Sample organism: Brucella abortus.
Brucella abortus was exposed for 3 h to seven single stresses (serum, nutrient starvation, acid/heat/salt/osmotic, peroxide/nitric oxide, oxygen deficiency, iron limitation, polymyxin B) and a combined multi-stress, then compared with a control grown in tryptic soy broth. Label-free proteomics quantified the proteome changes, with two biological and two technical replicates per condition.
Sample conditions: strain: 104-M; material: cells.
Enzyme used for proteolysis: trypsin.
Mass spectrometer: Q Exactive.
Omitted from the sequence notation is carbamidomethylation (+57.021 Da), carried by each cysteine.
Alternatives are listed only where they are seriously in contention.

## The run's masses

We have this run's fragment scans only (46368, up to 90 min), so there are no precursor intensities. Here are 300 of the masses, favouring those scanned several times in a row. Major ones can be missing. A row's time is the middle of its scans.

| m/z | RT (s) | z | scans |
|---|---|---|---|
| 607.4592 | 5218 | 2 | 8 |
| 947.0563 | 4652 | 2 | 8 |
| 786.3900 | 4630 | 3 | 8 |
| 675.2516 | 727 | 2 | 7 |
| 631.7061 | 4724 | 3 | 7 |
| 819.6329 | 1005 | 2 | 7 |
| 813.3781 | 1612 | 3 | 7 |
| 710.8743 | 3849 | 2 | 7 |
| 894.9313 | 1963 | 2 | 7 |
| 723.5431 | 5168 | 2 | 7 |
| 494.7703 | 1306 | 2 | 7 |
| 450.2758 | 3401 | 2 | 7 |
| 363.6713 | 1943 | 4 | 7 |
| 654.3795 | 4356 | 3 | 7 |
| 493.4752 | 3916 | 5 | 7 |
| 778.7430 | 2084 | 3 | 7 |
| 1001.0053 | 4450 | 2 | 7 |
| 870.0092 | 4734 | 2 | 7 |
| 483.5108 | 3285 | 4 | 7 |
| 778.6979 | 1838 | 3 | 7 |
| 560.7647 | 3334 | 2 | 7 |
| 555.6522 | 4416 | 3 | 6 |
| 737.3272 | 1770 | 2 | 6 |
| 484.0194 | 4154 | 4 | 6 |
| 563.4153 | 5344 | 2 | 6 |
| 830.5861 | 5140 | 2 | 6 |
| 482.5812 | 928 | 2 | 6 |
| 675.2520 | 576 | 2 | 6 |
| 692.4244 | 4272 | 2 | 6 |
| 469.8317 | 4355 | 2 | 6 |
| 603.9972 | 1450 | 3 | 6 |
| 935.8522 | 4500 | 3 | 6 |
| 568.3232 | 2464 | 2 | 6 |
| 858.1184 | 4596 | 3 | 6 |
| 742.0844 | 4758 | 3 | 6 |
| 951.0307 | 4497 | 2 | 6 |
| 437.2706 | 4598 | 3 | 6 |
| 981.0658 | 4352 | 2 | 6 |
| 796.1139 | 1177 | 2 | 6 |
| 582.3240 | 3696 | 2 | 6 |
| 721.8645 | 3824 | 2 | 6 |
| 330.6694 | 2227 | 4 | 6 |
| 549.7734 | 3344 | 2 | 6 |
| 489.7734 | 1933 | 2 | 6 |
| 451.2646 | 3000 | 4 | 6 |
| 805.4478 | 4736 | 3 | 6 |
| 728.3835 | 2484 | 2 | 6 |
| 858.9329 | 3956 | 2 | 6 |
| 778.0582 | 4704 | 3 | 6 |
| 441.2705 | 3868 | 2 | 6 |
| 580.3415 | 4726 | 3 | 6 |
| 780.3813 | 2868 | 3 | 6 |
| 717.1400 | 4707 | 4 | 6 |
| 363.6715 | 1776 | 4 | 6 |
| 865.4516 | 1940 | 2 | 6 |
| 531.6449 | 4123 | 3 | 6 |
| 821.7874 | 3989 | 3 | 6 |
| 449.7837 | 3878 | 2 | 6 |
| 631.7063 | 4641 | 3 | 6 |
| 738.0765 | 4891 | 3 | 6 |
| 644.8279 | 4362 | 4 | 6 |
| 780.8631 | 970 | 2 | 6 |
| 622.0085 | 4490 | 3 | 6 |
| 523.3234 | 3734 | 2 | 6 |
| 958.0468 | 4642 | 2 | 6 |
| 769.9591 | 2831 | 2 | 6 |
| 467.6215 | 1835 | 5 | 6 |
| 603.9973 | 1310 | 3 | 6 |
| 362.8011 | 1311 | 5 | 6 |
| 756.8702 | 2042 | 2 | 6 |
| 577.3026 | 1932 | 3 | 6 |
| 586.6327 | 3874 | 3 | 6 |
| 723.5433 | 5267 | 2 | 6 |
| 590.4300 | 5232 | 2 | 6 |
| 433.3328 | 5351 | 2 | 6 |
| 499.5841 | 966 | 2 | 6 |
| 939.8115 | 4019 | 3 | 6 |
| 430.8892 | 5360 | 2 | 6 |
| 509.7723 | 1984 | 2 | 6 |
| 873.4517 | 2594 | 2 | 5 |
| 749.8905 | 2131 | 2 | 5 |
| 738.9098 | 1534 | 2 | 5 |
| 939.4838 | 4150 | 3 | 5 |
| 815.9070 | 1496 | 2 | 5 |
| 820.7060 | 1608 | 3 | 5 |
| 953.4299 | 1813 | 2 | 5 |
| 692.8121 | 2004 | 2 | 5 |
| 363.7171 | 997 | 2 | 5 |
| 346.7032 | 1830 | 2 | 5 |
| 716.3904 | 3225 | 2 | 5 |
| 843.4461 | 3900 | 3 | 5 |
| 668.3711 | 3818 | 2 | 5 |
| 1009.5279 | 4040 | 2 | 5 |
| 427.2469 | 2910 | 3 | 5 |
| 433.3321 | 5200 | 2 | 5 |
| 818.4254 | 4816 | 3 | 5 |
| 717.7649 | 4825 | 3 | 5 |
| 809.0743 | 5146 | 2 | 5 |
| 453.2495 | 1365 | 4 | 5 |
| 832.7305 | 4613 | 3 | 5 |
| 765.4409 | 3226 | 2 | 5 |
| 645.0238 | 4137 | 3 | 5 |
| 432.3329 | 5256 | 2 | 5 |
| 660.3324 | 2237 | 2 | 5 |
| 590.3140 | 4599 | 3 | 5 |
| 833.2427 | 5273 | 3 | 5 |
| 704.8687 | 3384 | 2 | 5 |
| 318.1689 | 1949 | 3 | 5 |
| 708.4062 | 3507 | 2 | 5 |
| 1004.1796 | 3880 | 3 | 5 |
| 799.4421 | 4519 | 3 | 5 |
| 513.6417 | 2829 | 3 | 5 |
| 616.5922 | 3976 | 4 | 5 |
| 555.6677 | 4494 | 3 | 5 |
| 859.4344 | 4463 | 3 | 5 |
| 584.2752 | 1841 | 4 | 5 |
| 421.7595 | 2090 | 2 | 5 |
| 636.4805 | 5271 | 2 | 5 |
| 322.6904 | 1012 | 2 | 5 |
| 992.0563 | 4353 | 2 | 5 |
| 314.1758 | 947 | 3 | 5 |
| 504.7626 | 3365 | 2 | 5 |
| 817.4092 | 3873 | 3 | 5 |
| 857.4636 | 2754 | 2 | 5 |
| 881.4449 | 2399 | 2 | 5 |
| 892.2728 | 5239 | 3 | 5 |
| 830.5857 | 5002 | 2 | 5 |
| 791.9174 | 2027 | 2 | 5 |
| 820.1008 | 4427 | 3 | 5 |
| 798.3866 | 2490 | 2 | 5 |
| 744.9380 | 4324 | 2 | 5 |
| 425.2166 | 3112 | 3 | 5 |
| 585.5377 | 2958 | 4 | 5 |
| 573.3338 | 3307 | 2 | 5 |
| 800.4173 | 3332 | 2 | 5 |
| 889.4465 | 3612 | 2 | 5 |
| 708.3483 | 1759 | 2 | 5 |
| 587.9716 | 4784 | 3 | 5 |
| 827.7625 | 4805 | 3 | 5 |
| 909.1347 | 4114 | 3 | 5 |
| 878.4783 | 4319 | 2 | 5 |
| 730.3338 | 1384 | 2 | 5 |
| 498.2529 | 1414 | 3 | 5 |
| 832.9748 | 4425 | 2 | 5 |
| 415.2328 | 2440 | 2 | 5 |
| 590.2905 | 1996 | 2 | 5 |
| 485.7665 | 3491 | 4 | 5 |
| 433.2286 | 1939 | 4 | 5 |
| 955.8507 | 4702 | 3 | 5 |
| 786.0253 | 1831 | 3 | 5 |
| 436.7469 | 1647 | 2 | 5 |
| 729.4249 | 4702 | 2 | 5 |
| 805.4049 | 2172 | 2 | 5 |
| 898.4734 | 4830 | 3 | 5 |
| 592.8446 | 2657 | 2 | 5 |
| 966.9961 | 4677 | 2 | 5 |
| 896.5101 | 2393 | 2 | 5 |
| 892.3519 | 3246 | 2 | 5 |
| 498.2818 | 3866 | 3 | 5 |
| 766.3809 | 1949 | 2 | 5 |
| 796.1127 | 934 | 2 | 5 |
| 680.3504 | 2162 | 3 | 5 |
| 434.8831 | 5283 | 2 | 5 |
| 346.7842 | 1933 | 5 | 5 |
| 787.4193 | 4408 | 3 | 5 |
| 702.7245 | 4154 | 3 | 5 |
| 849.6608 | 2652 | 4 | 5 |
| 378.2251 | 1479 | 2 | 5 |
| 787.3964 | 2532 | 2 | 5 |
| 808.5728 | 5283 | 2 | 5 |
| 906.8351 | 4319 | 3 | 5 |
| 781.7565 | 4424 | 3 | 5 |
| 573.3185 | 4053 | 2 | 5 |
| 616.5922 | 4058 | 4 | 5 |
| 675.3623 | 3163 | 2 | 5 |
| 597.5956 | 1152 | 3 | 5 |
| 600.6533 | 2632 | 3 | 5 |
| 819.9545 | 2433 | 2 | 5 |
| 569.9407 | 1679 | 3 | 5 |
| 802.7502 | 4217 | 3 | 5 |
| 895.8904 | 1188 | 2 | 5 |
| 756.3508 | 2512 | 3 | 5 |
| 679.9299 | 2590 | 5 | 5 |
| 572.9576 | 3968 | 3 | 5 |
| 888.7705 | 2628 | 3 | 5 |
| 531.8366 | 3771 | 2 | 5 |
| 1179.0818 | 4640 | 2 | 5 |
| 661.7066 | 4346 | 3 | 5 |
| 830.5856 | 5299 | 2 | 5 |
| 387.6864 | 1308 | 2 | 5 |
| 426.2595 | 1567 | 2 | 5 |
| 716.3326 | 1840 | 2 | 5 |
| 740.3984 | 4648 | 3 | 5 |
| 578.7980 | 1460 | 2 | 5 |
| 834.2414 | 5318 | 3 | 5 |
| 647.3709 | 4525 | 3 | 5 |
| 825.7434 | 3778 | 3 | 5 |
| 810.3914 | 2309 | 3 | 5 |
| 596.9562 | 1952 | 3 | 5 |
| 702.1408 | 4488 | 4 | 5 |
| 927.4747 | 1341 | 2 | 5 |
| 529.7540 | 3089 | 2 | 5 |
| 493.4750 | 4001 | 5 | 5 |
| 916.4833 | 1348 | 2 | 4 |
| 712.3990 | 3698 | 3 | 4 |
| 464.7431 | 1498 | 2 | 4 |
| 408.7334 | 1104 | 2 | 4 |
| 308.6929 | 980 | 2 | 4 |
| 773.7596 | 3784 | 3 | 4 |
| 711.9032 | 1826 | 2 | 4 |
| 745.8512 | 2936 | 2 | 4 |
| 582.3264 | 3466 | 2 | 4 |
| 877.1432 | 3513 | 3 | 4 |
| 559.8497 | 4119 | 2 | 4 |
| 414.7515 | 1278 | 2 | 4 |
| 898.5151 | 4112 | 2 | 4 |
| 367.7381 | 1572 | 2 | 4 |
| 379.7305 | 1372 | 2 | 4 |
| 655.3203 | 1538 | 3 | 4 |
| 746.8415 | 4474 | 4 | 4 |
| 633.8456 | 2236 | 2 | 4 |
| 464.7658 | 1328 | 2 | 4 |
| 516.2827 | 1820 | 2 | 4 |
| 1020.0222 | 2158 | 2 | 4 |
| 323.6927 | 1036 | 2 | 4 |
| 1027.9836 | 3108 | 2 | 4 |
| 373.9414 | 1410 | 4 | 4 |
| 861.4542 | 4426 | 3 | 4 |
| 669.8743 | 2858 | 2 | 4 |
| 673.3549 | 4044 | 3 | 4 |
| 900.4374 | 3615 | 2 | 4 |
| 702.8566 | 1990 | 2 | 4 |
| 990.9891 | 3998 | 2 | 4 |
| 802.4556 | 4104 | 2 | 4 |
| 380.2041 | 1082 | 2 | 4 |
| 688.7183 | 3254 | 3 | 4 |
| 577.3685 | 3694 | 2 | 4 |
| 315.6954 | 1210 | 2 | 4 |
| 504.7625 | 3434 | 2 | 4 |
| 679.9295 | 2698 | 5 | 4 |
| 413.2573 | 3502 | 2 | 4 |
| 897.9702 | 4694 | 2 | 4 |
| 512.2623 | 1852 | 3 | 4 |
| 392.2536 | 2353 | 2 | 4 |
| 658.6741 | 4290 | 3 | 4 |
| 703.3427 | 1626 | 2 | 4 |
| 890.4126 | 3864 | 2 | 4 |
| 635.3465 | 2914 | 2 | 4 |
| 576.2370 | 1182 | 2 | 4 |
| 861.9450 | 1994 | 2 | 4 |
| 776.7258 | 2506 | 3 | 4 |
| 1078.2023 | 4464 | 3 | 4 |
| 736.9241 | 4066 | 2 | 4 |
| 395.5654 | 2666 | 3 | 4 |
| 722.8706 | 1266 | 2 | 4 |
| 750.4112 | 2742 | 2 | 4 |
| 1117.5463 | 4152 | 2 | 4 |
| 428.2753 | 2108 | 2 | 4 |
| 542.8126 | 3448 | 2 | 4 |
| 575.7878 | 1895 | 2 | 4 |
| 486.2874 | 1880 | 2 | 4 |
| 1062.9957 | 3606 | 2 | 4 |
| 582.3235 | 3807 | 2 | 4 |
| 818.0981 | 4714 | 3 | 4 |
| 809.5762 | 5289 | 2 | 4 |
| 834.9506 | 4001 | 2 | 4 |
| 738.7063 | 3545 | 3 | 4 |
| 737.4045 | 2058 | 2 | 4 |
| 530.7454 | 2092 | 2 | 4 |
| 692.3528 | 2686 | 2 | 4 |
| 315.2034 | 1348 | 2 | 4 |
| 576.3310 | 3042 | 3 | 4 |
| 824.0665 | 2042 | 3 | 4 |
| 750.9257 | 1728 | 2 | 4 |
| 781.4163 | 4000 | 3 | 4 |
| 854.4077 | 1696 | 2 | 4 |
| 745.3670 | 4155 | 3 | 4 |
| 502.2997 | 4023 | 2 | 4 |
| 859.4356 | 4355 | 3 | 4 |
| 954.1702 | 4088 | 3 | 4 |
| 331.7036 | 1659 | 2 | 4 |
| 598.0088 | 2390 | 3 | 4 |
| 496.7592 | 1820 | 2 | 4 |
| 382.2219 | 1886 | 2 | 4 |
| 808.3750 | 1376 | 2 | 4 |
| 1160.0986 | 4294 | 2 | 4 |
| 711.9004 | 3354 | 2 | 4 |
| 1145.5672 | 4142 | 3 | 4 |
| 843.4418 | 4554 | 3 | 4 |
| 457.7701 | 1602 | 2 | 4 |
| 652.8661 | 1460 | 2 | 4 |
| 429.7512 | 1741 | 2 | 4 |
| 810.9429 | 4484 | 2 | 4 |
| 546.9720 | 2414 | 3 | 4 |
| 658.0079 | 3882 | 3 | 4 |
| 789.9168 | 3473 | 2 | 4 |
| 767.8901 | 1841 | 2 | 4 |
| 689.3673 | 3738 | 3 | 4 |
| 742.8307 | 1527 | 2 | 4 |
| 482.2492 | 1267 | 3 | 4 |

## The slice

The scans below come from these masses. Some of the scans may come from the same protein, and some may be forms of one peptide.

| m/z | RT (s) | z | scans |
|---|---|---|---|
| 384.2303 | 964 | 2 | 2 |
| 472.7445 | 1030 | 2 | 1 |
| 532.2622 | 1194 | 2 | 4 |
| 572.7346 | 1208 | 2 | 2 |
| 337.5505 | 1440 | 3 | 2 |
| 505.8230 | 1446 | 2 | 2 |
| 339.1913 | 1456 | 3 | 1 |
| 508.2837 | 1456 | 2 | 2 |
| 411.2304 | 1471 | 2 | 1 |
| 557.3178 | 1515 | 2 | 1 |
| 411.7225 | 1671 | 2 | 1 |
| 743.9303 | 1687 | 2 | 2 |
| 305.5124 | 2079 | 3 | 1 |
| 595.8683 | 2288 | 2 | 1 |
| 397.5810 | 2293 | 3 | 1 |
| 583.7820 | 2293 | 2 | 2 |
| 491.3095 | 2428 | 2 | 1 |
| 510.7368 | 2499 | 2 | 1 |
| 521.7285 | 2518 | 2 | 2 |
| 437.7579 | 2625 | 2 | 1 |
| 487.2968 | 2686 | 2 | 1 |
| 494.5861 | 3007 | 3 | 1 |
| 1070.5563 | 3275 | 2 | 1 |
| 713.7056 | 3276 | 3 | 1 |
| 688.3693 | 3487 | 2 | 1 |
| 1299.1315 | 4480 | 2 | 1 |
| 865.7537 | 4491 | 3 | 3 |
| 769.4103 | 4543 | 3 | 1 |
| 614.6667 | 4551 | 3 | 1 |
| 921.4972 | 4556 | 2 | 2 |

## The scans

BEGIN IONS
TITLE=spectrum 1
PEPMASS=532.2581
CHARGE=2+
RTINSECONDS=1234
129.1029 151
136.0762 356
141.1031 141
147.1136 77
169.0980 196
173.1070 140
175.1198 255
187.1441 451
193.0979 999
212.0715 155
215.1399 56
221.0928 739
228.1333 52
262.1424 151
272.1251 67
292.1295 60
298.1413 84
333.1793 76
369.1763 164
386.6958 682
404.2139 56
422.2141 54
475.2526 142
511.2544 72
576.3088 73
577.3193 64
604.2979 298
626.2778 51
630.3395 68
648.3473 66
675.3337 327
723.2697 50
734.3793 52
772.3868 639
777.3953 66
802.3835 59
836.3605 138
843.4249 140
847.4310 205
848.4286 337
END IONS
Best hit: GYAPAEAAADK, firm, 99%
Source protein: 1-deoxy-D-xylulose-5-phosphate synthase (dxs, Q57ET1)
Labelled peaks: 147.1136 y_1 | 262.1424 y_2 | 333.1793 y_3 | 404.2139 y_4 | 475.2526 y_5 | 604.2979 y_6 | 675.3337 y_7 | 772.3868 y_8 | 386.6958 y_8^2+ | 843.4249 y_9 | 422.2141 y_9^2+ | 221.0928 b_2 | 292.1295 b_3 | 802.3835 b_9 | 129.1029 y_1-H2O | 193.0979 a_2 | 141.1031 internal AP-CO | 169.0980 internal AP | 272.1251 internal AEA | 298.1413 internal PAE | 369.1763 internal APAE | 511.2544 internal PAEAAA | 136.0762 Y immonium

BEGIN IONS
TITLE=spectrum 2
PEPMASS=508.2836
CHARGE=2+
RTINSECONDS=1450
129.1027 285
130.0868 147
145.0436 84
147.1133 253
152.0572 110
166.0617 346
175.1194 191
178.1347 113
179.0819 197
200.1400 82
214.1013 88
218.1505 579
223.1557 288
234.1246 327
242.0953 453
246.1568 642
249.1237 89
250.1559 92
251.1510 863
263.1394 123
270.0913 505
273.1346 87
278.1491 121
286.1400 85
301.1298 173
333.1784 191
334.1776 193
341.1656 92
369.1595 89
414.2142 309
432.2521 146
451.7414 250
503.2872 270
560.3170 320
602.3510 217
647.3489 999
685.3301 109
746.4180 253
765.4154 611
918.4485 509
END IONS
Best hit: LHYVAVDAK, firm, 99%
Source protein: Glucose-6-phosphate 1-dehydrogenase (zwf, Q578Q7)
Labelled peaks: 147.1133 y_1 | 218.1505 y_2 | 333.1784 y_3 | 503.2872 y_5 | 602.3510 y_6 | 765.4154 y_7 | 451.7414 y_8^2+ | 251.1510 b_2 | 414.2142 b_3 | 129.1027 y_1-H2O | 130.0868 y_1-NH3 | 200.1400 y_2-H2O | 223.1557 a_2 | 286.1400 internal AVD | 334.1776 internal YVA

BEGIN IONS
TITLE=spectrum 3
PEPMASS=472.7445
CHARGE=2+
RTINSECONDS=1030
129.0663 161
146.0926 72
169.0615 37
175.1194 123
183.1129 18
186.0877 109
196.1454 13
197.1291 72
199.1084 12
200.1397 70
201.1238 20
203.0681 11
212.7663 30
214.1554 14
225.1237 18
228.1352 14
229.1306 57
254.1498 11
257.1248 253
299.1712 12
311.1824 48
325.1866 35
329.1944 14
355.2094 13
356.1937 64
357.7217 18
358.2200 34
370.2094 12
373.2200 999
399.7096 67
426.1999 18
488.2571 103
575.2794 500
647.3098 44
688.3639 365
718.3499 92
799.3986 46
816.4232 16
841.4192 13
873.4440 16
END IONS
Best hit: AGQLSDPTR, firm, 99%
Source protein: Glucose-6-phosphate 1-dehydrogenase (zwf, Q578Q7)
Labelled peaks: 175.1194 y_1 | 373.2200 y_3 | 575.2794 y_5 | 688.3639 y_6 | 816.4232 y_7 | 873.4440 y_8 | 129.0663 b_2 | 257.1248 b_3 | 370.2094 b_4 | 355.2094 y_3-H2O | 356.1937 y_3-NH3 | 799.3986 y_7-NH3 | 399.7096 y_7-H2O^2+ | 229.1306 a_3 | 183.1129 internal LS-H2O | 186.0877 internal GQ | 199.1084 internal PT | 201.1238 internal LS | 203.0681 internal SD | 299.1712 internal GQL

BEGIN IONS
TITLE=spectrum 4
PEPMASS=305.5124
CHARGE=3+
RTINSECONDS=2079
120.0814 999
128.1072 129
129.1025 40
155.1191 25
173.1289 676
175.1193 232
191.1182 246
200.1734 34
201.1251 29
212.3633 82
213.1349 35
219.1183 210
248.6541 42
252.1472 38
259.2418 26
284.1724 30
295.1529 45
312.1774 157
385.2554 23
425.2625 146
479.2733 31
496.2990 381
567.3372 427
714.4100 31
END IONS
Best hit: TVFAALHR, firm, 99%
Source protein: 1-deoxy-D-xylulose-5-phosphate synthase (dxs, Q57ET1)
Labelled peaks: 175.1193 y_1 | 312.1774 y_2 | 425.2625 y_3 | 213.1349 y_3^2+ | 496.2990 y_4 | 248.6541 y_4^2+ | 567.3372 y_5 | 284.1724 y_5^2+ | 714.4100 y_6 | 201.1251 b_2 | 295.1529 y_2-NH3 | 479.2733 y_4-NH3 | 173.1289 a_2 | 120.0814 F immonium

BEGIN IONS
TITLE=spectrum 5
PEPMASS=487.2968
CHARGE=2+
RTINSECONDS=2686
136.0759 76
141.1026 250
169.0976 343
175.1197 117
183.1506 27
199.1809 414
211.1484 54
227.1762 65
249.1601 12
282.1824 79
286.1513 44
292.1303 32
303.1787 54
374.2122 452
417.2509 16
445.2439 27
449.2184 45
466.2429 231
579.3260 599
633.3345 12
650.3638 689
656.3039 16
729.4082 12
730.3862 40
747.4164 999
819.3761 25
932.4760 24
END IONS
Best hit: LIPALYQR, firm, 99%
Source protein: Glucose-6-phosphate 1-dehydrogenase (zwf, Q578Q7)
Labelled peaks: 175.1197 y_1 | 303.1787 y_2 | 466.2429 y_3 | 579.3260 y_4 | 650.3638 y_5 | 747.4164 y_6 | 374.2122 y_6^2+ | 227.1762 b_2 | 286.1513 y_2-NH3 | 449.2184 y_3-NH3 | 633.3345 y_5-NH3 | 730.3862 y_6-NH3 | 199.1809 a_2 | 141.1026 internal PA-CO | 169.0976 internal PA | 282.1824 internal IPA | 292.1303 internal YQ | 445.2439 internal PALY | 136.0759 Y immonium

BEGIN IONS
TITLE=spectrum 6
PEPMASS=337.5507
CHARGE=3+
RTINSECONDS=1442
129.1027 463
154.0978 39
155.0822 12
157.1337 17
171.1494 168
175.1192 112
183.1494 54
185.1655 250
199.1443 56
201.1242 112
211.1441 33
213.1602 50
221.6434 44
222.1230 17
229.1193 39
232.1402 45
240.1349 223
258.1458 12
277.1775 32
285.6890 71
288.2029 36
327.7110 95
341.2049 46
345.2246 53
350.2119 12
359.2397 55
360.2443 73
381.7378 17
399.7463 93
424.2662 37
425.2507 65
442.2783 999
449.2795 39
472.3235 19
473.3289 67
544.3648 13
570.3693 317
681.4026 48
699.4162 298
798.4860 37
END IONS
Best hit: IVVEKPIGR, firm, 99%
Source protein: Glucose-6-phosphate 1-dehydrogenase (zwf, Q578Q7)
Labelled peaks: 175.1192 y_1 | 232.1402 y_2 | 345.2246 y_3 | 442.2783 y_4 | 221.6434 y_4^2+ | 570.3693 y_5 | 285.6890 y_5^2+ | 699.4162 y_6 | 350.2119 y_6^2+ | 798.4860 y_7 | 399.7463 y_7^2+ | 449.2795 y_8^2+ | 213.1602 b_2 | 424.2662 y_4-H2O | 425.2507 y_4-NH3 | 277.1775 y_5-NH3^2+ | 681.4026 y_6-H2O | 341.2049 y_6-H2O^2+ | 381.7378 b_7-NH3^2+ | 185.1655 a_2 | 171.1494 internal VV-CO | 183.1494 internal PI-CO | 199.1443 internal VV | 201.1242 internal VE-CO | 211.1441 internal PI | 229.1193 internal VE | 240.1349 internal EK-H2O | 258.1458 internal EK

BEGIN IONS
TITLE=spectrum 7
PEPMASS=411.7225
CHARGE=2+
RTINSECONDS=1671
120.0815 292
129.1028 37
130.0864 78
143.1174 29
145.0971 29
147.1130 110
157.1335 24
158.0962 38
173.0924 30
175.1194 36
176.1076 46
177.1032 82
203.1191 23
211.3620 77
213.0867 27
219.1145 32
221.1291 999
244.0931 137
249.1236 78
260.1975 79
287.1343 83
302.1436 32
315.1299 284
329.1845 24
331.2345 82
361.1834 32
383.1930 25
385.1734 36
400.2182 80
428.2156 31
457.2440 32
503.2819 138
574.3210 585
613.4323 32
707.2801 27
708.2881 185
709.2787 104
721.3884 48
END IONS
Best hit: TFAGN(deam)AIK, firm, 98%
Source protein: Glucose-6-phosphate 1-dehydrogenase (zwf, Q578Q7)
Labelled peaks: 147.1130 y_1 | 260.1975 y_2 | 331.2345 y_3 | 503.2819 y_5 | 574.3210 y_6 | 721.3884 y_7 | 249.1236 b_2 | 129.1028 y_1-H2O | 130.0864 y_1-NH3 | 221.1291 a_2 | 219.1145 internal FA | 244.0931 internal AGN(deam) | 315.1299 internal AGN(deam)A | 120.0815 F immonium

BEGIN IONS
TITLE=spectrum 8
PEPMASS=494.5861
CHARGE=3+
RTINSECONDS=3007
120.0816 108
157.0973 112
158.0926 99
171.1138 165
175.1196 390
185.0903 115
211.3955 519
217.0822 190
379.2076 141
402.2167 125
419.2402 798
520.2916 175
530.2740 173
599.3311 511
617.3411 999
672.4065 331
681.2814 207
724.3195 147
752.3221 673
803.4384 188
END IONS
Best hit: DELGHEALPTPFR, firm, 99%
Source protein: 1-deoxy-D-xylulose-5-phosphate synthase (dxs, Q57ET1)
Labelled peaks: 175.1196 y_1 | 419.2402 y_3 | 520.2916 y_4 | 617.3411 y_5 | 681.2814 b_6 | 752.3221 b_7 | 158.0926 y_1-NH3 | 402.2167 y_3-NH3 | 599.3311 y_5-H2O | 217.0822 a_2 | 171.1138 internal LG | 120.0816 F immonium

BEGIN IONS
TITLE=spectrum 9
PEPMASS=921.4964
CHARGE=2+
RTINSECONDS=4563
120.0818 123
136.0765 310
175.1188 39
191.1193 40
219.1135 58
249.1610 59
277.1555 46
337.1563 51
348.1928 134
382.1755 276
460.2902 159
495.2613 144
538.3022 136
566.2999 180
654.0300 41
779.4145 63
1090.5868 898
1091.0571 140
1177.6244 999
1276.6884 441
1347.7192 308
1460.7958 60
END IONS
Best hit: AFYLAVSPTLFGDIATR, firm, 99%
Source protein: Glucose-6-phosphate 1-dehydrogenase (zwf, Q578Q7)
Labelled peaks: 175.1188 y_1 | 460.2902 y_4 | 779.4145 y_7 | 1090.5868 y_10 | 1177.6244 y_11 | 1276.6884 y_12 | 1347.7192 y_13 | 1460.7958 y_14 | 219.1135 b_2 | 382.1755 b_3 | 495.2613 b_4 | 566.2999 b_5 | 191.1193 a_2 | 538.3022 a_5 | 249.1610 internal YL-CO | 277.1555 internal YL | 348.1928 internal YLA | 120.0818 F immonium | 136.0765 Y immonium

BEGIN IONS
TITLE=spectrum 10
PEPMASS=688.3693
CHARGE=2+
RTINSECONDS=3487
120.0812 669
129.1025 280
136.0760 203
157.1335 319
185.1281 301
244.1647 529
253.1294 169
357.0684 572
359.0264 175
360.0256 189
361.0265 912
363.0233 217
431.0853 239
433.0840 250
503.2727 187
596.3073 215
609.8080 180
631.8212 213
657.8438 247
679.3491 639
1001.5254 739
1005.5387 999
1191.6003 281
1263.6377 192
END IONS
Best hit: no reliable match

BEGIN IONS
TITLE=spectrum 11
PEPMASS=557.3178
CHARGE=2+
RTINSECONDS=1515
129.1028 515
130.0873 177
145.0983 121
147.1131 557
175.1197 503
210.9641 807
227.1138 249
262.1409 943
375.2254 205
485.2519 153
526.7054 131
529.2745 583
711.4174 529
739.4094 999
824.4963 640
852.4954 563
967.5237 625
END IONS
Best hit: SRPSTPLLDK, good, 90%
Source protein: 1-deoxy-D-xylulose-5-phosphate synthase (dxs, Q57ET1)
Labelled peaks: 147.1131 y_1 | 262.1409 y_2 | 375.2254 y_3 | 529.2745 b_5 | 739.4094 b_7 | 852.4954 b_8 | 967.5237 b_9 | 129.1028 y_1-H2O | 130.0873 y_1-NH3 | 227.1138 b_2-NH3 | 711.4174 a_7 | 824.4963 a_8

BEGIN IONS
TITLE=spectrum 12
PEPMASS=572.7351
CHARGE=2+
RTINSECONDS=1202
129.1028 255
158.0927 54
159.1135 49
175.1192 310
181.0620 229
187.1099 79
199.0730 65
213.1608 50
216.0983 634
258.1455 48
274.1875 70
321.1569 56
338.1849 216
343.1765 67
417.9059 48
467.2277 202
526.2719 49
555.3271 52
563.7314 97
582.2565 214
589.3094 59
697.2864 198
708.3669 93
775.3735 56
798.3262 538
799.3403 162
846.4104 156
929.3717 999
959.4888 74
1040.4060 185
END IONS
Best hit: SQMTDDEYR, firm, 99%
Source protein: Glucose-6-phosphate 1-dehydrogenase (zwf, Q578Q7)
Labelled peaks: 175.1192 y_1 | 338.1849 y_2 | 467.2277 y_3 | 582.2565 y_4 | 697.2864 y_5 | 798.3262 y_6 | 929.3717 y_7 | 216.0983 b_2 | 158.0927 y_1-NH3 | 321.1569 y_2-NH3 | 1040.4060 y_8-NH3 | 199.0730 b_2-NH3 | 563.7314 precursor-H2O^2+

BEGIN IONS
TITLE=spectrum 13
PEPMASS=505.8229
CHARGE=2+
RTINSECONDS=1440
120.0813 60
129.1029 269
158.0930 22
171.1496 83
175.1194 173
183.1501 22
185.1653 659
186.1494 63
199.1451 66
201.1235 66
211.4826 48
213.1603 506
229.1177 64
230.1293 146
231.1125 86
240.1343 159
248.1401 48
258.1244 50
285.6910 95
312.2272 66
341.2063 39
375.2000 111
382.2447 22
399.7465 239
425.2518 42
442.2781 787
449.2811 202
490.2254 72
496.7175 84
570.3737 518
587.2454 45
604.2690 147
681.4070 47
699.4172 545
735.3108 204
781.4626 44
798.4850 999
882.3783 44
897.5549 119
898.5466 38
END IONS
The same neutral mass as scan 6, in a different charge state and at about the same time. Shared peaks include that scan's y_1, y_4, y_5, y_5^2+, y_6, y_7, y_7^2+ and y_8^2+.
Best hit: IVVEKPIGR, firm, 99%
Source protein: Glucose-6-phosphate 1-dehydrogenase (zwf, Q578Q7)
Labelled peaks: 175.1194 y_1 | 442.2781 y_4 | 570.3737 y_5 | 285.6910 y_5^2+ | 699.4172 y_6 | 798.4850 y_7 | 399.7465 y_7^2+ | 897.5549 y_8 | 449.2811 y_8^2+ | 213.1603 b_2 | 312.2272 b_3 | 158.0930 y_1-NH3 | 425.2518 y_4-NH3 | 681.4070 y_6-H2O | 341.2063 y_6-H2O^2+ | 781.4626 y_7-NH3 | 185.1653 a_2 | 171.1496 internal VV-CO | 199.1451 internal VV | 201.1235 internal VE-CO | 229.1177 internal VE
Likely interfering peptide: QFMNDAER (2+), giving 375.2000 y_3 | 490.2254 y_4 | 604.2690 y_5 | 735.3108 y_6 | 882.3783 y_7

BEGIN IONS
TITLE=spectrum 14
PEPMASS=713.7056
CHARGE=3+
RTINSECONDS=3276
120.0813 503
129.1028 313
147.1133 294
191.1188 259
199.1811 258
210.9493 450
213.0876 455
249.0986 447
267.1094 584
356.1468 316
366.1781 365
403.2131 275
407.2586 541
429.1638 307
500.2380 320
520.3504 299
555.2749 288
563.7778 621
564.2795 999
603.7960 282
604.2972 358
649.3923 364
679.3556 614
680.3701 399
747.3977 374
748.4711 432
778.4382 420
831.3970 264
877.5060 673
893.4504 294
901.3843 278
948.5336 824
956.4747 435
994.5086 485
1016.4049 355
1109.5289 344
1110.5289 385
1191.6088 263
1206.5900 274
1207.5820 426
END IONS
Best hit: EHVKPEEVDQAEVEIFLK, firm, 99%
Source protein: Glucose-6-phosphate 1-dehydrogenase (zwf, Q578Q7)
Labelled peaks: 147.1133 y_1 | 520.3504 y_4 | 649.3923 y_5 | 877.5060 y_7 | 948.5336 y_8 | 267.1094 b_2 | 366.1781 b_3 | 129.1028 y_1-H2O | 249.0986 b_2-H2O | 831.3970 b_7-H2O | 356.1468 internal PEE | 120.0813 F immonium

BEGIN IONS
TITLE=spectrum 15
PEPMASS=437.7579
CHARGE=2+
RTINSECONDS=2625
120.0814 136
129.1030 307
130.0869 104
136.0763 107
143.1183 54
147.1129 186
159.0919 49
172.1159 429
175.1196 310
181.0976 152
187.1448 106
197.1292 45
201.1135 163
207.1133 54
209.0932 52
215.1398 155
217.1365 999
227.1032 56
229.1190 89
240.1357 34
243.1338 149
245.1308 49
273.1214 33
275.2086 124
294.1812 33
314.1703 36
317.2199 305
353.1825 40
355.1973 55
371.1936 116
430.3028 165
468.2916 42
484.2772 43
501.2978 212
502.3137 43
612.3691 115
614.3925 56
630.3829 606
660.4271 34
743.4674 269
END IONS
Best hit: MIEAIGLK, firm, 99%
Source protein: Type-4 uracil-DNA glycosylase (BruAb1_0639, Q57EC0)
Labelled peaks: 147.1129 y_1 | 317.2199 y_3 | 430.3028 y_4 | 630.3829 y_6 | 743.4674 y_7 | 245.1308 b_2 | 129.1030 y_1-H2O | 130.0869 y_1-NH3 | 612.3691 y_6-H2O | 217.1365 a_2 | 215.1398 internal IE-CO | 243.1338 internal IE | 314.1703 internal IEA | 371.1936 internal EAIG

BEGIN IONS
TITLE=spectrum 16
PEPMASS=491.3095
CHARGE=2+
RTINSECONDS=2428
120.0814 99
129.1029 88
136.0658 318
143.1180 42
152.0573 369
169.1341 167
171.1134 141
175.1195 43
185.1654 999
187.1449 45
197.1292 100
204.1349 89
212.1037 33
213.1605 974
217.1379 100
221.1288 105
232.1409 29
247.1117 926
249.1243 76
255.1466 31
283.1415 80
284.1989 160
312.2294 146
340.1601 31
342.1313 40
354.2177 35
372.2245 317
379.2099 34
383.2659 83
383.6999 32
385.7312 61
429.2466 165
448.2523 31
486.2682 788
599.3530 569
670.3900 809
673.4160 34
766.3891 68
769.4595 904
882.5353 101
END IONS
Best hit: VLVALGGPAGK, firm, 99%
Source protein: Type-4 uracil-DNA glycosylase (BruAb1_0639, Q57EC0)
Labelled peaks: 204.1349 y_2 | 372.2245 y_4 | 429.2466 y_5 | 486.2682 y_6 | 599.3530 y_7 | 670.3900 y_8 | 769.4595 y_9 | 882.5353 y_10 | 213.1605 b_2 | 312.2294 b_3 | 383.2659 b_4 | 129.1029 y_1-H2O | 185.1654 a_2 | 143.1180 internal VA-CO | 171.1134 internal VA | 212.1037 internal GGP | 283.1415 internal GGPA | 284.1989 internal LVA

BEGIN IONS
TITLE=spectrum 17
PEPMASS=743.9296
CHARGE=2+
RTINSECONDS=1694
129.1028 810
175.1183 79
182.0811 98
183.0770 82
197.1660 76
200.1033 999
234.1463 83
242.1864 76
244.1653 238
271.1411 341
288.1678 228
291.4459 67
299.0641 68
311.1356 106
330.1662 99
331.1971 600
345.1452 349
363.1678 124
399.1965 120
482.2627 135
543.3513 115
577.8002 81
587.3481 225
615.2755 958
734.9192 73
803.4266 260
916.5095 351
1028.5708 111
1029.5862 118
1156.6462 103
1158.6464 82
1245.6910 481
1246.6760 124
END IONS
Best hit: unknown

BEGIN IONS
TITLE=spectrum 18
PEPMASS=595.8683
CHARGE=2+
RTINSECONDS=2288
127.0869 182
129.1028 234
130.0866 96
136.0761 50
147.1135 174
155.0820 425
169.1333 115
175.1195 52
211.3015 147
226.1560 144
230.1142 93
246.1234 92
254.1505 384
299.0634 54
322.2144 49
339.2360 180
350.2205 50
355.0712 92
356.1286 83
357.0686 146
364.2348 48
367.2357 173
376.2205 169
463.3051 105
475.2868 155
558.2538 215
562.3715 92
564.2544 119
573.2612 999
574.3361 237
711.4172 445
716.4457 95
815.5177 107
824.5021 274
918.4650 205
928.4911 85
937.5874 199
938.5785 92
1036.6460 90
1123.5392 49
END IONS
Best hit: GPVLIHVVTQK, firm, 99%
Source protein: 1-deoxy-D-xylulose-5-phosphate synthase (dxs, Q57ET1)
Labelled peaks: 147.1135 y_1 | 376.2205 y_3 | 475.2868 y_4 | 711.4172 y_6 | 824.5021 y_7 | 937.5874 y_8 | 1036.6460 y_9 | 155.0820 b_2 | 254.1505 b_3 | 367.2357 b_4 | 716.4457 b_7 | 815.5177 b_8 | 129.1028 y_1-H2O | 130.0866 y_1-NH3 | 127.0869 a_2 | 226.1560 a_3 | 230.1142 internal TQ | 350.2205 internal IHV | 364.2348 internal LIH | 463.3051 internal VLIH

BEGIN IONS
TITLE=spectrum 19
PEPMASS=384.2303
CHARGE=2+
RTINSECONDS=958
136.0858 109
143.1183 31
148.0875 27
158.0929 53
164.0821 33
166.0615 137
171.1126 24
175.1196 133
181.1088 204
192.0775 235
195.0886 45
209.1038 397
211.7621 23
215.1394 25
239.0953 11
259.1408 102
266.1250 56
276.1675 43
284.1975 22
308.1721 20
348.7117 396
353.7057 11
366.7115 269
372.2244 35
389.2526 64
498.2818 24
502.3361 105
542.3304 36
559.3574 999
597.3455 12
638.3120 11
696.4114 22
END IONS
Best hit: AHGLITR, firm, 99%
Source protein: Glucose-6-phosphate 1-dehydrogenase (zwf, Q578Q7)
Labelled peaks: 175.1196 y_1 | 276.1675 y_2 | 389.2526 y_3 | 502.3361 y_4 | 559.3574 y_5 | 696.4114 y_6 | 348.7117 y_6^2+ | 209.1038 b_2 | 266.1250 b_3 | 158.0929 y_1-NH3 | 259.1408 y_2-NH3 | 372.2244 y_3-NH3 | 542.3304 y_5-NH3 | 181.1088 a_2 | 143.1183 internal GL-CO | 171.1126 internal GL | 195.0886 internal HG | 215.1394 internal IT | 284.1975 internal GLI | 308.1721 internal HGL

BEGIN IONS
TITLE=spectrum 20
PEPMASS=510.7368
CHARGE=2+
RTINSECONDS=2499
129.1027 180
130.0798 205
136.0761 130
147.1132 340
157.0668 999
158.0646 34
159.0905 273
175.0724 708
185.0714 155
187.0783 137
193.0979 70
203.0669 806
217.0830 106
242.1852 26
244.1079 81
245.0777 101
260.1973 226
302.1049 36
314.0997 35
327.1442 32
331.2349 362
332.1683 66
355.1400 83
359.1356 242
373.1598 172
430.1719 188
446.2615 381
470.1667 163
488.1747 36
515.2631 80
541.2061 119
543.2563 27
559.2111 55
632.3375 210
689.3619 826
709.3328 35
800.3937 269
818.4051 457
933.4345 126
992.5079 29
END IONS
Best hit: SDEGWDALK, firm, 99%
Source protein: Glucose-6-phosphate 1-dehydrogenase (zwf, Q578Q7)
Labelled peaks: 147.1132 y_1 | 260.1973 y_2 | 331.2349 y_3 | 446.2615 y_4 | 632.3375 y_5 | 689.3619 y_6 | 818.4051 y_7 | 933.4345 y_8 | 203.0669 b_2 | 129.1027 y_1-H2O | 242.1852 y_2-H2O | 800.3937 y_7-H2O | 314.0997 b_3-H2O | 175.0724 a_2 | 217.0830 internal DE-CO | 244.1079 internal GW | 245.0777 internal DE | 359.1356 internal GWD | 430.1719 internal GWDA | 488.1747 internal DEGW | 159.0905 W immonium

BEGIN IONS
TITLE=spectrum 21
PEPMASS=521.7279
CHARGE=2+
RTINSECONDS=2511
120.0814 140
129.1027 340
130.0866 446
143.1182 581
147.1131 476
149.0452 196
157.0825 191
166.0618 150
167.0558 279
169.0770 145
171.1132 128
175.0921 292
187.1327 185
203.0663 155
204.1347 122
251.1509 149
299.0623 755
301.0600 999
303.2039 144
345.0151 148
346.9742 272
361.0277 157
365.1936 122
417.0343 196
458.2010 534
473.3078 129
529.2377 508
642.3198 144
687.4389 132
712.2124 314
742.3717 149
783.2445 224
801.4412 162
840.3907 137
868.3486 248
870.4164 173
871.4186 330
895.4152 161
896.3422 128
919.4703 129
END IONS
Compared with scan 20, this peptide measures about 21.98 Da heavier. Shared peaks include that scan's b_2 and y_1. Moved by the same mass: that scan's y_7 to 840.3907.
Best hit: SDEGWDALK and a sodium ion in place of a proton (+21.982 Da), position not fixed by the fragments, good, 90%
Source protein: Glucose-6-phosphate 1-dehydrogenase (zwf, Q578Q7)
Labelled peaks: 147.1131 y_1 | 840.3907 y_7 | 203.0663 b_2 | 712.2124 b_6 | 783.2445 b_7 | 896.3422 b_8 | 129.1027 y_1-H2O | 130.0866 y_1-NH3 | 868.3486 a_8

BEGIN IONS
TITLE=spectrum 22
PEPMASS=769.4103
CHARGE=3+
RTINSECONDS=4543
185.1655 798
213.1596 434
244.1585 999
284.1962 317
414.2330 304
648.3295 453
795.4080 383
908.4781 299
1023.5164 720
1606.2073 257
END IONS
Best hit: IVAVTAAMPTGTGLDLFGEAFPK, good, 90%
Source protein: 1-deoxy-D-xylulose-5-phosphate synthase (dxs, Q57ET1)
Labelled peaks: 648.3295 y_6 | 795.4080 y_7 | 908.4781 y_8 | 1023.5164 y_9 | 213.1596 b_2 | 284.1962 b_3 | 185.1655 a_2

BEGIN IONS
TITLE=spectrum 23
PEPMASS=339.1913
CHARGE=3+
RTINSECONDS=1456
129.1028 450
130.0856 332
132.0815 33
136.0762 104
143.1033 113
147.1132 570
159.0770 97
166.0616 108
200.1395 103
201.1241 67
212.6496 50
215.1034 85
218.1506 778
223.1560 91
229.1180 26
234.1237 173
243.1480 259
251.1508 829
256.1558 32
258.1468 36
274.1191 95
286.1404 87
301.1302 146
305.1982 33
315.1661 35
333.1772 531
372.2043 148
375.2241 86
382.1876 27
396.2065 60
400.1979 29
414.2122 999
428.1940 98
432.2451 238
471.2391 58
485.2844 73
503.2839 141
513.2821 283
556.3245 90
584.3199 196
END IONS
The same neutral mass as scan 2, at another charge and at about the same time. The peaks in common include scan 2's b_2, b_3, y_1, y_2, y_3 and y_5.
Best hit: LHYVAVDAK, firm, 99%
Source protein: Glucose-6-phosphate 1-dehydrogenase (zwf, Q578Q7)
Labelled peaks: 147.1132 y_1 | 218.1506 y_2 | 333.1772 y_3 | 432.2451 y_4 | 503.2839 y_5 | 251.1508 b_2 | 414.2122 b_3 | 513.2821 b_4 | 584.3199 b_5 | 129.1028 y_1-H2O | 130.0856 y_1-NH3 | 200.1395 y_2-H2O | 201.1241 y_2-NH3 | 315.1661 y_3-H2O | 396.2065 b_3-H2O | 223.1560 a_2 | 485.2844 a_4 | 556.3245 a_5 | 215.1034 internal VD | 286.1404 internal AVD | 301.1302 internal HY | 400.1979 internal HYV | 471.2391 internal HYVA | 136.0762 Y immonium

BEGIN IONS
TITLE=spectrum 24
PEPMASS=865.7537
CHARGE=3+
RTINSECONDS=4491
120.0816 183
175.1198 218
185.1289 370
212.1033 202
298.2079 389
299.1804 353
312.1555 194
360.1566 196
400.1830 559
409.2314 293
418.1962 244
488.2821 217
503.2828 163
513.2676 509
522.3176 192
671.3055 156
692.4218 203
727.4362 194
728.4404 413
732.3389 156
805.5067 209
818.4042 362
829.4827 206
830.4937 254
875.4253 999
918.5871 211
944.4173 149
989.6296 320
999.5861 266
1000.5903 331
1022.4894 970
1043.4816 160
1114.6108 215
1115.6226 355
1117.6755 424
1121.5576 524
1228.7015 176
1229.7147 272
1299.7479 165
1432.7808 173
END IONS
Best hit: TSQTIPVDPFDCIVFGGTGDLAER, good, 90%
Source protein: Glucose-6-phosphate 1-dehydrogenase (zwf, Q578Q7)
Labelled peaks: 175.1198 y_1 | 488.2821 y_4 | 818.4042 y_8 | 875.4253 y_9 | 1022.4894 y_10 | 1121.5576 y_11 | 418.1962 b_4 | 400.1830 b_4-H2O | 513.2676 b_5-H2O | 312.1555 internal PVD | 360.1566 internal DPF | 671.3055 internal PVDPFD | 732.3389 internal PFDCIV | 120.0816 F immonium

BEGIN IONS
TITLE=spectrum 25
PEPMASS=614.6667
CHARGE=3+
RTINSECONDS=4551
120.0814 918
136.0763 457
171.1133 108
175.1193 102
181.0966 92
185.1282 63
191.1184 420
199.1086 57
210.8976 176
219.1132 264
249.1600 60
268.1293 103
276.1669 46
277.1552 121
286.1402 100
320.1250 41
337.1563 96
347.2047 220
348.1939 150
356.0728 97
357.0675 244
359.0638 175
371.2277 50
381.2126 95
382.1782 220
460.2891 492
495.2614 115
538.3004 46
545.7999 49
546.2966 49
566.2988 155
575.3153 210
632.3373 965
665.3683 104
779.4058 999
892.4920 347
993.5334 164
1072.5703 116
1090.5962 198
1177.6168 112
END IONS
Same neutral mass as scan 9, in a different charge state and at about the same time. The peaks in common include that scan's b_3, b_4, b_5, y_1, y_4, y_7, y_10 and y_11.
Best hit: AFYLAVSPTLFGDIATR, firm, 99%
Source protein: Glucose-6-phosphate 1-dehydrogenase (zwf, Q578Q7)
Labelled peaks: 175.1193 y_1 | 276.1669 y_2 | 347.2047 y_3 | 460.2891 y_4 | 575.3153 y_5 | 632.3373 y_6 | 779.4058 y_7 | 892.4920 y_8 | 993.5334 y_9 | 1090.5962 y_10 | 545.7999 y_10^2+ | 1177.6168 y_11 | 219.1132 b_2 | 382.1782 b_3 | 495.2614 b_4 | 566.2988 b_5 | 665.3683 b_6 | 191.1184 a_2 | 538.3004 a_5 | 171.1133 internal AV | 181.0966 internal PT-H2O | 185.1282 internal LA | 199.1086 internal PT | 249.1600 internal YL-CO | 268.1293 internal SPT-H2O | 277.1552 internal YL | 286.1402 internal SPT | 320.1250 internal FGD | 348.1939 internal YLA | 371.2277 internal LAVS | 120.0814 F immonium | 136.0763 Y immonium | 546.2966 y_10^2+ isotope

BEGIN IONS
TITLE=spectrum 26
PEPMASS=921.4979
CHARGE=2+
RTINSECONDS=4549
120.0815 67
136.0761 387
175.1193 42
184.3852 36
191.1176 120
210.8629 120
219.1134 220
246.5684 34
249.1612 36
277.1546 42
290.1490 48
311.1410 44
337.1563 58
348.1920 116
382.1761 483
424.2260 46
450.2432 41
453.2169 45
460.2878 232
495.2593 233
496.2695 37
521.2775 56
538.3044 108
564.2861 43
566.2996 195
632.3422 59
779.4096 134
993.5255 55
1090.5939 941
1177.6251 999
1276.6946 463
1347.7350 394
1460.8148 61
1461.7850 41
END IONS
The same neutral mass as scan 25, in a different charge state and at about the same time. Shared peaks include that scan's b_5, y_1, y_4, y_6, y_7, y_9, y_10 and y_11.
Best hit: AFYLAVSPTLFGDIATR, firm, 99%
Source protein: Glucose-6-phosphate 1-dehydrogenase (zwf, Q578Q7)
Labelled peaks: 175.1193 y_1 | 460.2878 y_4 | 632.3422 y_6 | 779.4096 y_7 | 993.5255 y_9 | 1090.5939 y_10 | 1177.6251 y_11 | 1276.6946 y_12 | 1347.7350 y_13 | 1460.8148 y_14 | 219.1134 b_2 | 382.1761 b_3 | 495.2593 b_4 | 566.2996 b_5 | 191.1176 a_2 | 538.3044 a_5 | 249.1612 internal YL-CO | 277.1546 internal YL | 311.1410 internal FY | 348.1920 internal YLA | 424.2260 internal FYL | 120.0815 F immonium | 136.0761 Y immonium

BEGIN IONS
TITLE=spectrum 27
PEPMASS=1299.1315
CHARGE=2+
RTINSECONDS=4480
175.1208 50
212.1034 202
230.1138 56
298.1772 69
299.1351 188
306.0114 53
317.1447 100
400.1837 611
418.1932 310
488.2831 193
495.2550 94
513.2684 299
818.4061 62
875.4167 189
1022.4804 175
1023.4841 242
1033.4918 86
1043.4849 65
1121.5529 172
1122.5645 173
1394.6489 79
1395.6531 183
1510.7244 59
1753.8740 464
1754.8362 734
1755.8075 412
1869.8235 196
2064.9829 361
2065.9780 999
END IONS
Best hit: TSQTIPVDPFDCIVFGGTGDLAER selected as M+2, good, 90%
Source protein: Glucose-6-phosphate 1-dehydrogenase (zwf, Q578Q7)
Labelled peaks: 175.1208 y_1 | 488.2831 y_4 | 818.4061 y_8 | 875.4167 y_9 | 1022.4804 y_10 | 1121.5529 y_11 | 1394.6489 y_13 | 2064.9829 y_19 | 317.1447 b_3 | 418.1932 b_4 | 299.1351 b_3-H2O | 400.1837 b_4-H2O | 513.2684 b_5-H2O | 212.1034 internal QT-H2O | 230.1138 internal QT | 1023.4841 y_10 isotope | 1122.5645 y_11 isotope | 1395.6531 y_13 isotope | 2065.9780 y_19 isotope

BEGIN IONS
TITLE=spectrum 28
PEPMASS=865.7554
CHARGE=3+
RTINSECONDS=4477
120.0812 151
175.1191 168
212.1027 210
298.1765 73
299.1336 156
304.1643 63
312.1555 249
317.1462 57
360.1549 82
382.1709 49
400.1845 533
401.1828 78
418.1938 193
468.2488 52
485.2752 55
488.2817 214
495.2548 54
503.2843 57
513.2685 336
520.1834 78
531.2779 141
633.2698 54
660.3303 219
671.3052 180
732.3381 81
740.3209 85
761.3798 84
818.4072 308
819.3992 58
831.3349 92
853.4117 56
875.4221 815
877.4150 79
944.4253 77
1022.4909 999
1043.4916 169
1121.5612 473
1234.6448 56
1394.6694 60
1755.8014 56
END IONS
The same precursor as scan 24 and at about the same time. Recurring here: scan 24's b_4, y_1, y_4, y_8, y_9, y_10 and y_11.
Best hit: TSQTIPVDPFDCIVFGGTGDLAER, firm, 99%
Source protein: Glucose-6-phosphate 1-dehydrogenase (zwf, Q578Q7)
Labelled peaks: 175.1191 y_1 | 304.1643 y_2 | 488.2817 y_4 | 660.3303 y_6 | 761.3798 y_7 | 818.4072 y_8 | 875.4221 y_9 | 1022.4909 y_10 | 1121.5612 y_11 | 1234.6448 y_12 | 1394.6694 y_13 | 877.4150 y_16^2+ | 317.1462 b_3 | 418.1938 b_4 | 531.2779 b_5 | 299.1336 b_3-H2O | 400.1845 b_4-H2O | 513.2685 b_5-H2O | 503.2843 a_5 | 312.1555 internal PVD | 360.1549 internal DPF | 520.1834 internal PFDC | 633.2698 internal PFDCI | 671.3052 internal PVDPFD | 732.3381 internal PFDCIV | 120.0812 F immonium

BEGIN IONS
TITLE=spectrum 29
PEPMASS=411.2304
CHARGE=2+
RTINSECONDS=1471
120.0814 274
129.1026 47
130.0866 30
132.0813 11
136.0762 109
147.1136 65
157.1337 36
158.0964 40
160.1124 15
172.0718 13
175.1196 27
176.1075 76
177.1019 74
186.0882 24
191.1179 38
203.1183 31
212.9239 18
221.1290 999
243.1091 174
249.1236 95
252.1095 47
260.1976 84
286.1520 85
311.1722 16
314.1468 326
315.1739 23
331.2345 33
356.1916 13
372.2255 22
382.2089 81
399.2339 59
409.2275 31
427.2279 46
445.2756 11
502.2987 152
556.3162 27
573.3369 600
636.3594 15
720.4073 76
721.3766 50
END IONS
Relative to scan 7, the neutral mass is about 0.98 Da lighter. The peaks in common include scan 7's b_2, y_1, y_2 and y_3. Moved by the same mass: scan 7's y_5 to 502.2987, y_6 to 573.3369, y_7 to 720.4073.
Best hit: TFAGNAIK, firm, 99%
Source protein: Glucose-6-phosphate 1-dehydrogenase (zwf, Q578Q7)
Labelled peaks: 147.1136 y_1 | 260.1976 y_2 | 331.2345 y_3 | 445.2756 y_4 | 502.2987 y_5 | 573.3369 y_6 | 720.4073 y_7 | 249.1236 b_2 | 129.1026 y_1-H2O | 130.0866 y_1-NH3 | 221.1290 a_2 | 172.0718 internal GN | 186.0882 internal NA | 243.1091 internal AGN | 314.1468 internal AGNA | 356.1916 internal GNAI | 120.0814 F immonium

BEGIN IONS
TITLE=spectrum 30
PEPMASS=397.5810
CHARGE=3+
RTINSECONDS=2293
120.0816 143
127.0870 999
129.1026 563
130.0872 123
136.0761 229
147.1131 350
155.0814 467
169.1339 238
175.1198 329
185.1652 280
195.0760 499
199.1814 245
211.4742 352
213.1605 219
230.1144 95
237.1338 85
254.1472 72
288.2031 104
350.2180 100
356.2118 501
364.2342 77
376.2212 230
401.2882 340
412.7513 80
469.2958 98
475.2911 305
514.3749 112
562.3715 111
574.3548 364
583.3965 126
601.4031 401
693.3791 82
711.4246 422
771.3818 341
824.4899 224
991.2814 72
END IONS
The same neutral mass as scan 18, at another charge and at about the same time. The peaks in common include scan 18's b_2, b_3, y_1, y_3, y_4, y_6 and y_7.
Best hit: GPVLIHVVTQK, firm, 99%
Source protein: 1-deoxy-D-xylulose-5-phosphate synthase (dxs, Q57ET1)
Labelled peaks: 147.1131 y_1 | 376.2212 y_3 | 475.2911 y_4 | 574.3548 y_5 | 711.4246 y_6 | 356.2118 y_6^2+ | 824.4899 y_7 | 412.7513 y_7^2+ | 469.2958 y_8^2+ | 155.0814 b_2 | 254.1472 b_3 | 129.1026 y_1-H2O | 130.0872 y_1-NH3 | 127.0870 a_2 | 185.1652 internal VL-CO | 213.1605 internal VL | 230.1144 internal TQ | 237.1338 internal HV | 350.2180 internal IHV | 364.2342 internal LIH

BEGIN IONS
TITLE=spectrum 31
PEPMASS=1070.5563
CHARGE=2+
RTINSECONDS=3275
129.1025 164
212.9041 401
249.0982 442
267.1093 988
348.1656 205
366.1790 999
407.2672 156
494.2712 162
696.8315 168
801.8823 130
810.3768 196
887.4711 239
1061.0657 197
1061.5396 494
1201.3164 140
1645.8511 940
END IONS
Best hit: EHVKPEEVDQAEVEIFLK selected as M+1, good, 90%
Source protein: Glucose-6-phosphate 1-dehydrogenase (zwf, Q578Q7)
Labelled peaks: 407.2672 y_3 | 1645.8511 y_14 | 887.4711 y_15^2+ | 267.1093 b_2 | 366.1790 b_3 | 494.2712 b_4 | 810.3768 b_14^2+ | 129.1025 y_1-H2O | 249.0982 b_2-H2O | 348.1656 b_3-H2O | 801.8823 b_14-NH3^2+ | 1061.0657 precursor-H2O^2+ | 1061.5396 precursor-NH3^2+

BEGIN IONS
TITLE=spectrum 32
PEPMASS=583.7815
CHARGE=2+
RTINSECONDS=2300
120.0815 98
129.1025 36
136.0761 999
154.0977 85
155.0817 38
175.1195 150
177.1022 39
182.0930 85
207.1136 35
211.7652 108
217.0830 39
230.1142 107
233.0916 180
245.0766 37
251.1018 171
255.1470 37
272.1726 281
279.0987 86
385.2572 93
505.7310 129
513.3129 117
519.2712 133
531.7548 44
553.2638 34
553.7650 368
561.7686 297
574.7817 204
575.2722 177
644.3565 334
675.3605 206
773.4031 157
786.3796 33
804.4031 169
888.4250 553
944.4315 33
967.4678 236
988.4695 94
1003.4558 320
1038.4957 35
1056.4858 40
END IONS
Best hit: no confident match

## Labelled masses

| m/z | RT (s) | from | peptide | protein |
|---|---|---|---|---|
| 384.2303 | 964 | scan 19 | AHGLITR | zwf |
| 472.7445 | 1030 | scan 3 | AGQLSDPTR | zwf |
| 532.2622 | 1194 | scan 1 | GYAPAEAAADK | dxs |
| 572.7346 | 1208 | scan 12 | SQMTDDEYR | zwf |
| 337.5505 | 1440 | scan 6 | IVVEKPIGR | zwf |
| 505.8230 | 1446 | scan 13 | IVVEKPIGR | zwf |
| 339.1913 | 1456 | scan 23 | LHYVAVDAK | zwf |
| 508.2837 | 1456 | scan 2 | LHYVAVDAK | zwf |
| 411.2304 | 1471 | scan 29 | TFAGNAIK | zwf |
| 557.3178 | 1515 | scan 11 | SRPSTPLLDK | dxs |
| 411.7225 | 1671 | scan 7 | TFAGN(deam)AIK | zwf |
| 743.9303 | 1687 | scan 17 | unknown | - |
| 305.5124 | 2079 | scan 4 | TVFAALHR | dxs |
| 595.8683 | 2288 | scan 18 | GPVLIHVVTQK | dxs |
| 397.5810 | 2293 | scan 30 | GPVLIHVVTQK | dxs |
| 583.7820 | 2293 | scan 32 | unknown | - |
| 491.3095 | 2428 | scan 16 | VLVALGGPAGK | Type-4 uracil-DNA glycosylase (Q57EC0) |
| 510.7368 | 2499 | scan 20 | SDEGWDALK | zwf |
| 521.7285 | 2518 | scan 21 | SDEGWDALK + a sodium ion in place of a proton (+21.982 Da) (site open) | zwf |
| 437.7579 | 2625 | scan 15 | MIEAIGLK | Type-4 uracil-DNA glycosylase (Q57EC0) |
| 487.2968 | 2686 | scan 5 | LIPALYQR | zwf |
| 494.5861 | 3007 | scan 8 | DELGHEALPTPFR | dxs |
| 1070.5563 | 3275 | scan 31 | EHVKPEEVDQAEVEIFLK selected as M+1 | zwf |
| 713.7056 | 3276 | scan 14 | EHVKPEEVDQAEVEIFLK | zwf |
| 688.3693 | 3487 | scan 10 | unknown | - |
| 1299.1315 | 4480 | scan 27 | TSQTIPVDPFDCIVFGGTGDLAER selected as M+2 | zwf |
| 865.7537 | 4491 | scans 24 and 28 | TSQTIPVDPFDCIVFGGTGDLAER | zwf |
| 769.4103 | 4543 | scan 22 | IVAVTAAMPTGTGLDLFGEAFPK | dxs |
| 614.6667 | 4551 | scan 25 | AFYLAVSPTLFGDIATR | zwf |
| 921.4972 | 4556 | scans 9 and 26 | AFYLAVSPTLFGDIATR | zwf |

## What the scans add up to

- Scans 1, 4, 8, 11, 18, 22 and 30: 6 peptides of 1-deoxy-D-xylulose-5-phosphate synthase (dxs, Q57ET1). These scans cover residues 2-11, 274-284, 287-297, 339-361 and 622-642 of its 643 residues.
- Scans 2, 3, 5, 6, 7, 9, 12, 13, 14, 19, 20, 21, 23, 24, 25, 26, 27, 28, 29 and 31: 11 peptides of Glucose-6-phosphate 1-dehydrogenase (zwf, Q578Q7). These scans cover residues 2-25, 27-34, 37-45, 52-86, 88-105, 117-133, 136-142 and 146-154 of its 491 residues.
- Scans 15 and 16: 2 peptides of Type-4 uracil-DNA glycosylase (BruAb1_0639, Q57EC0). These scans cover residues 166-173 and 216-226 of its 290 residues.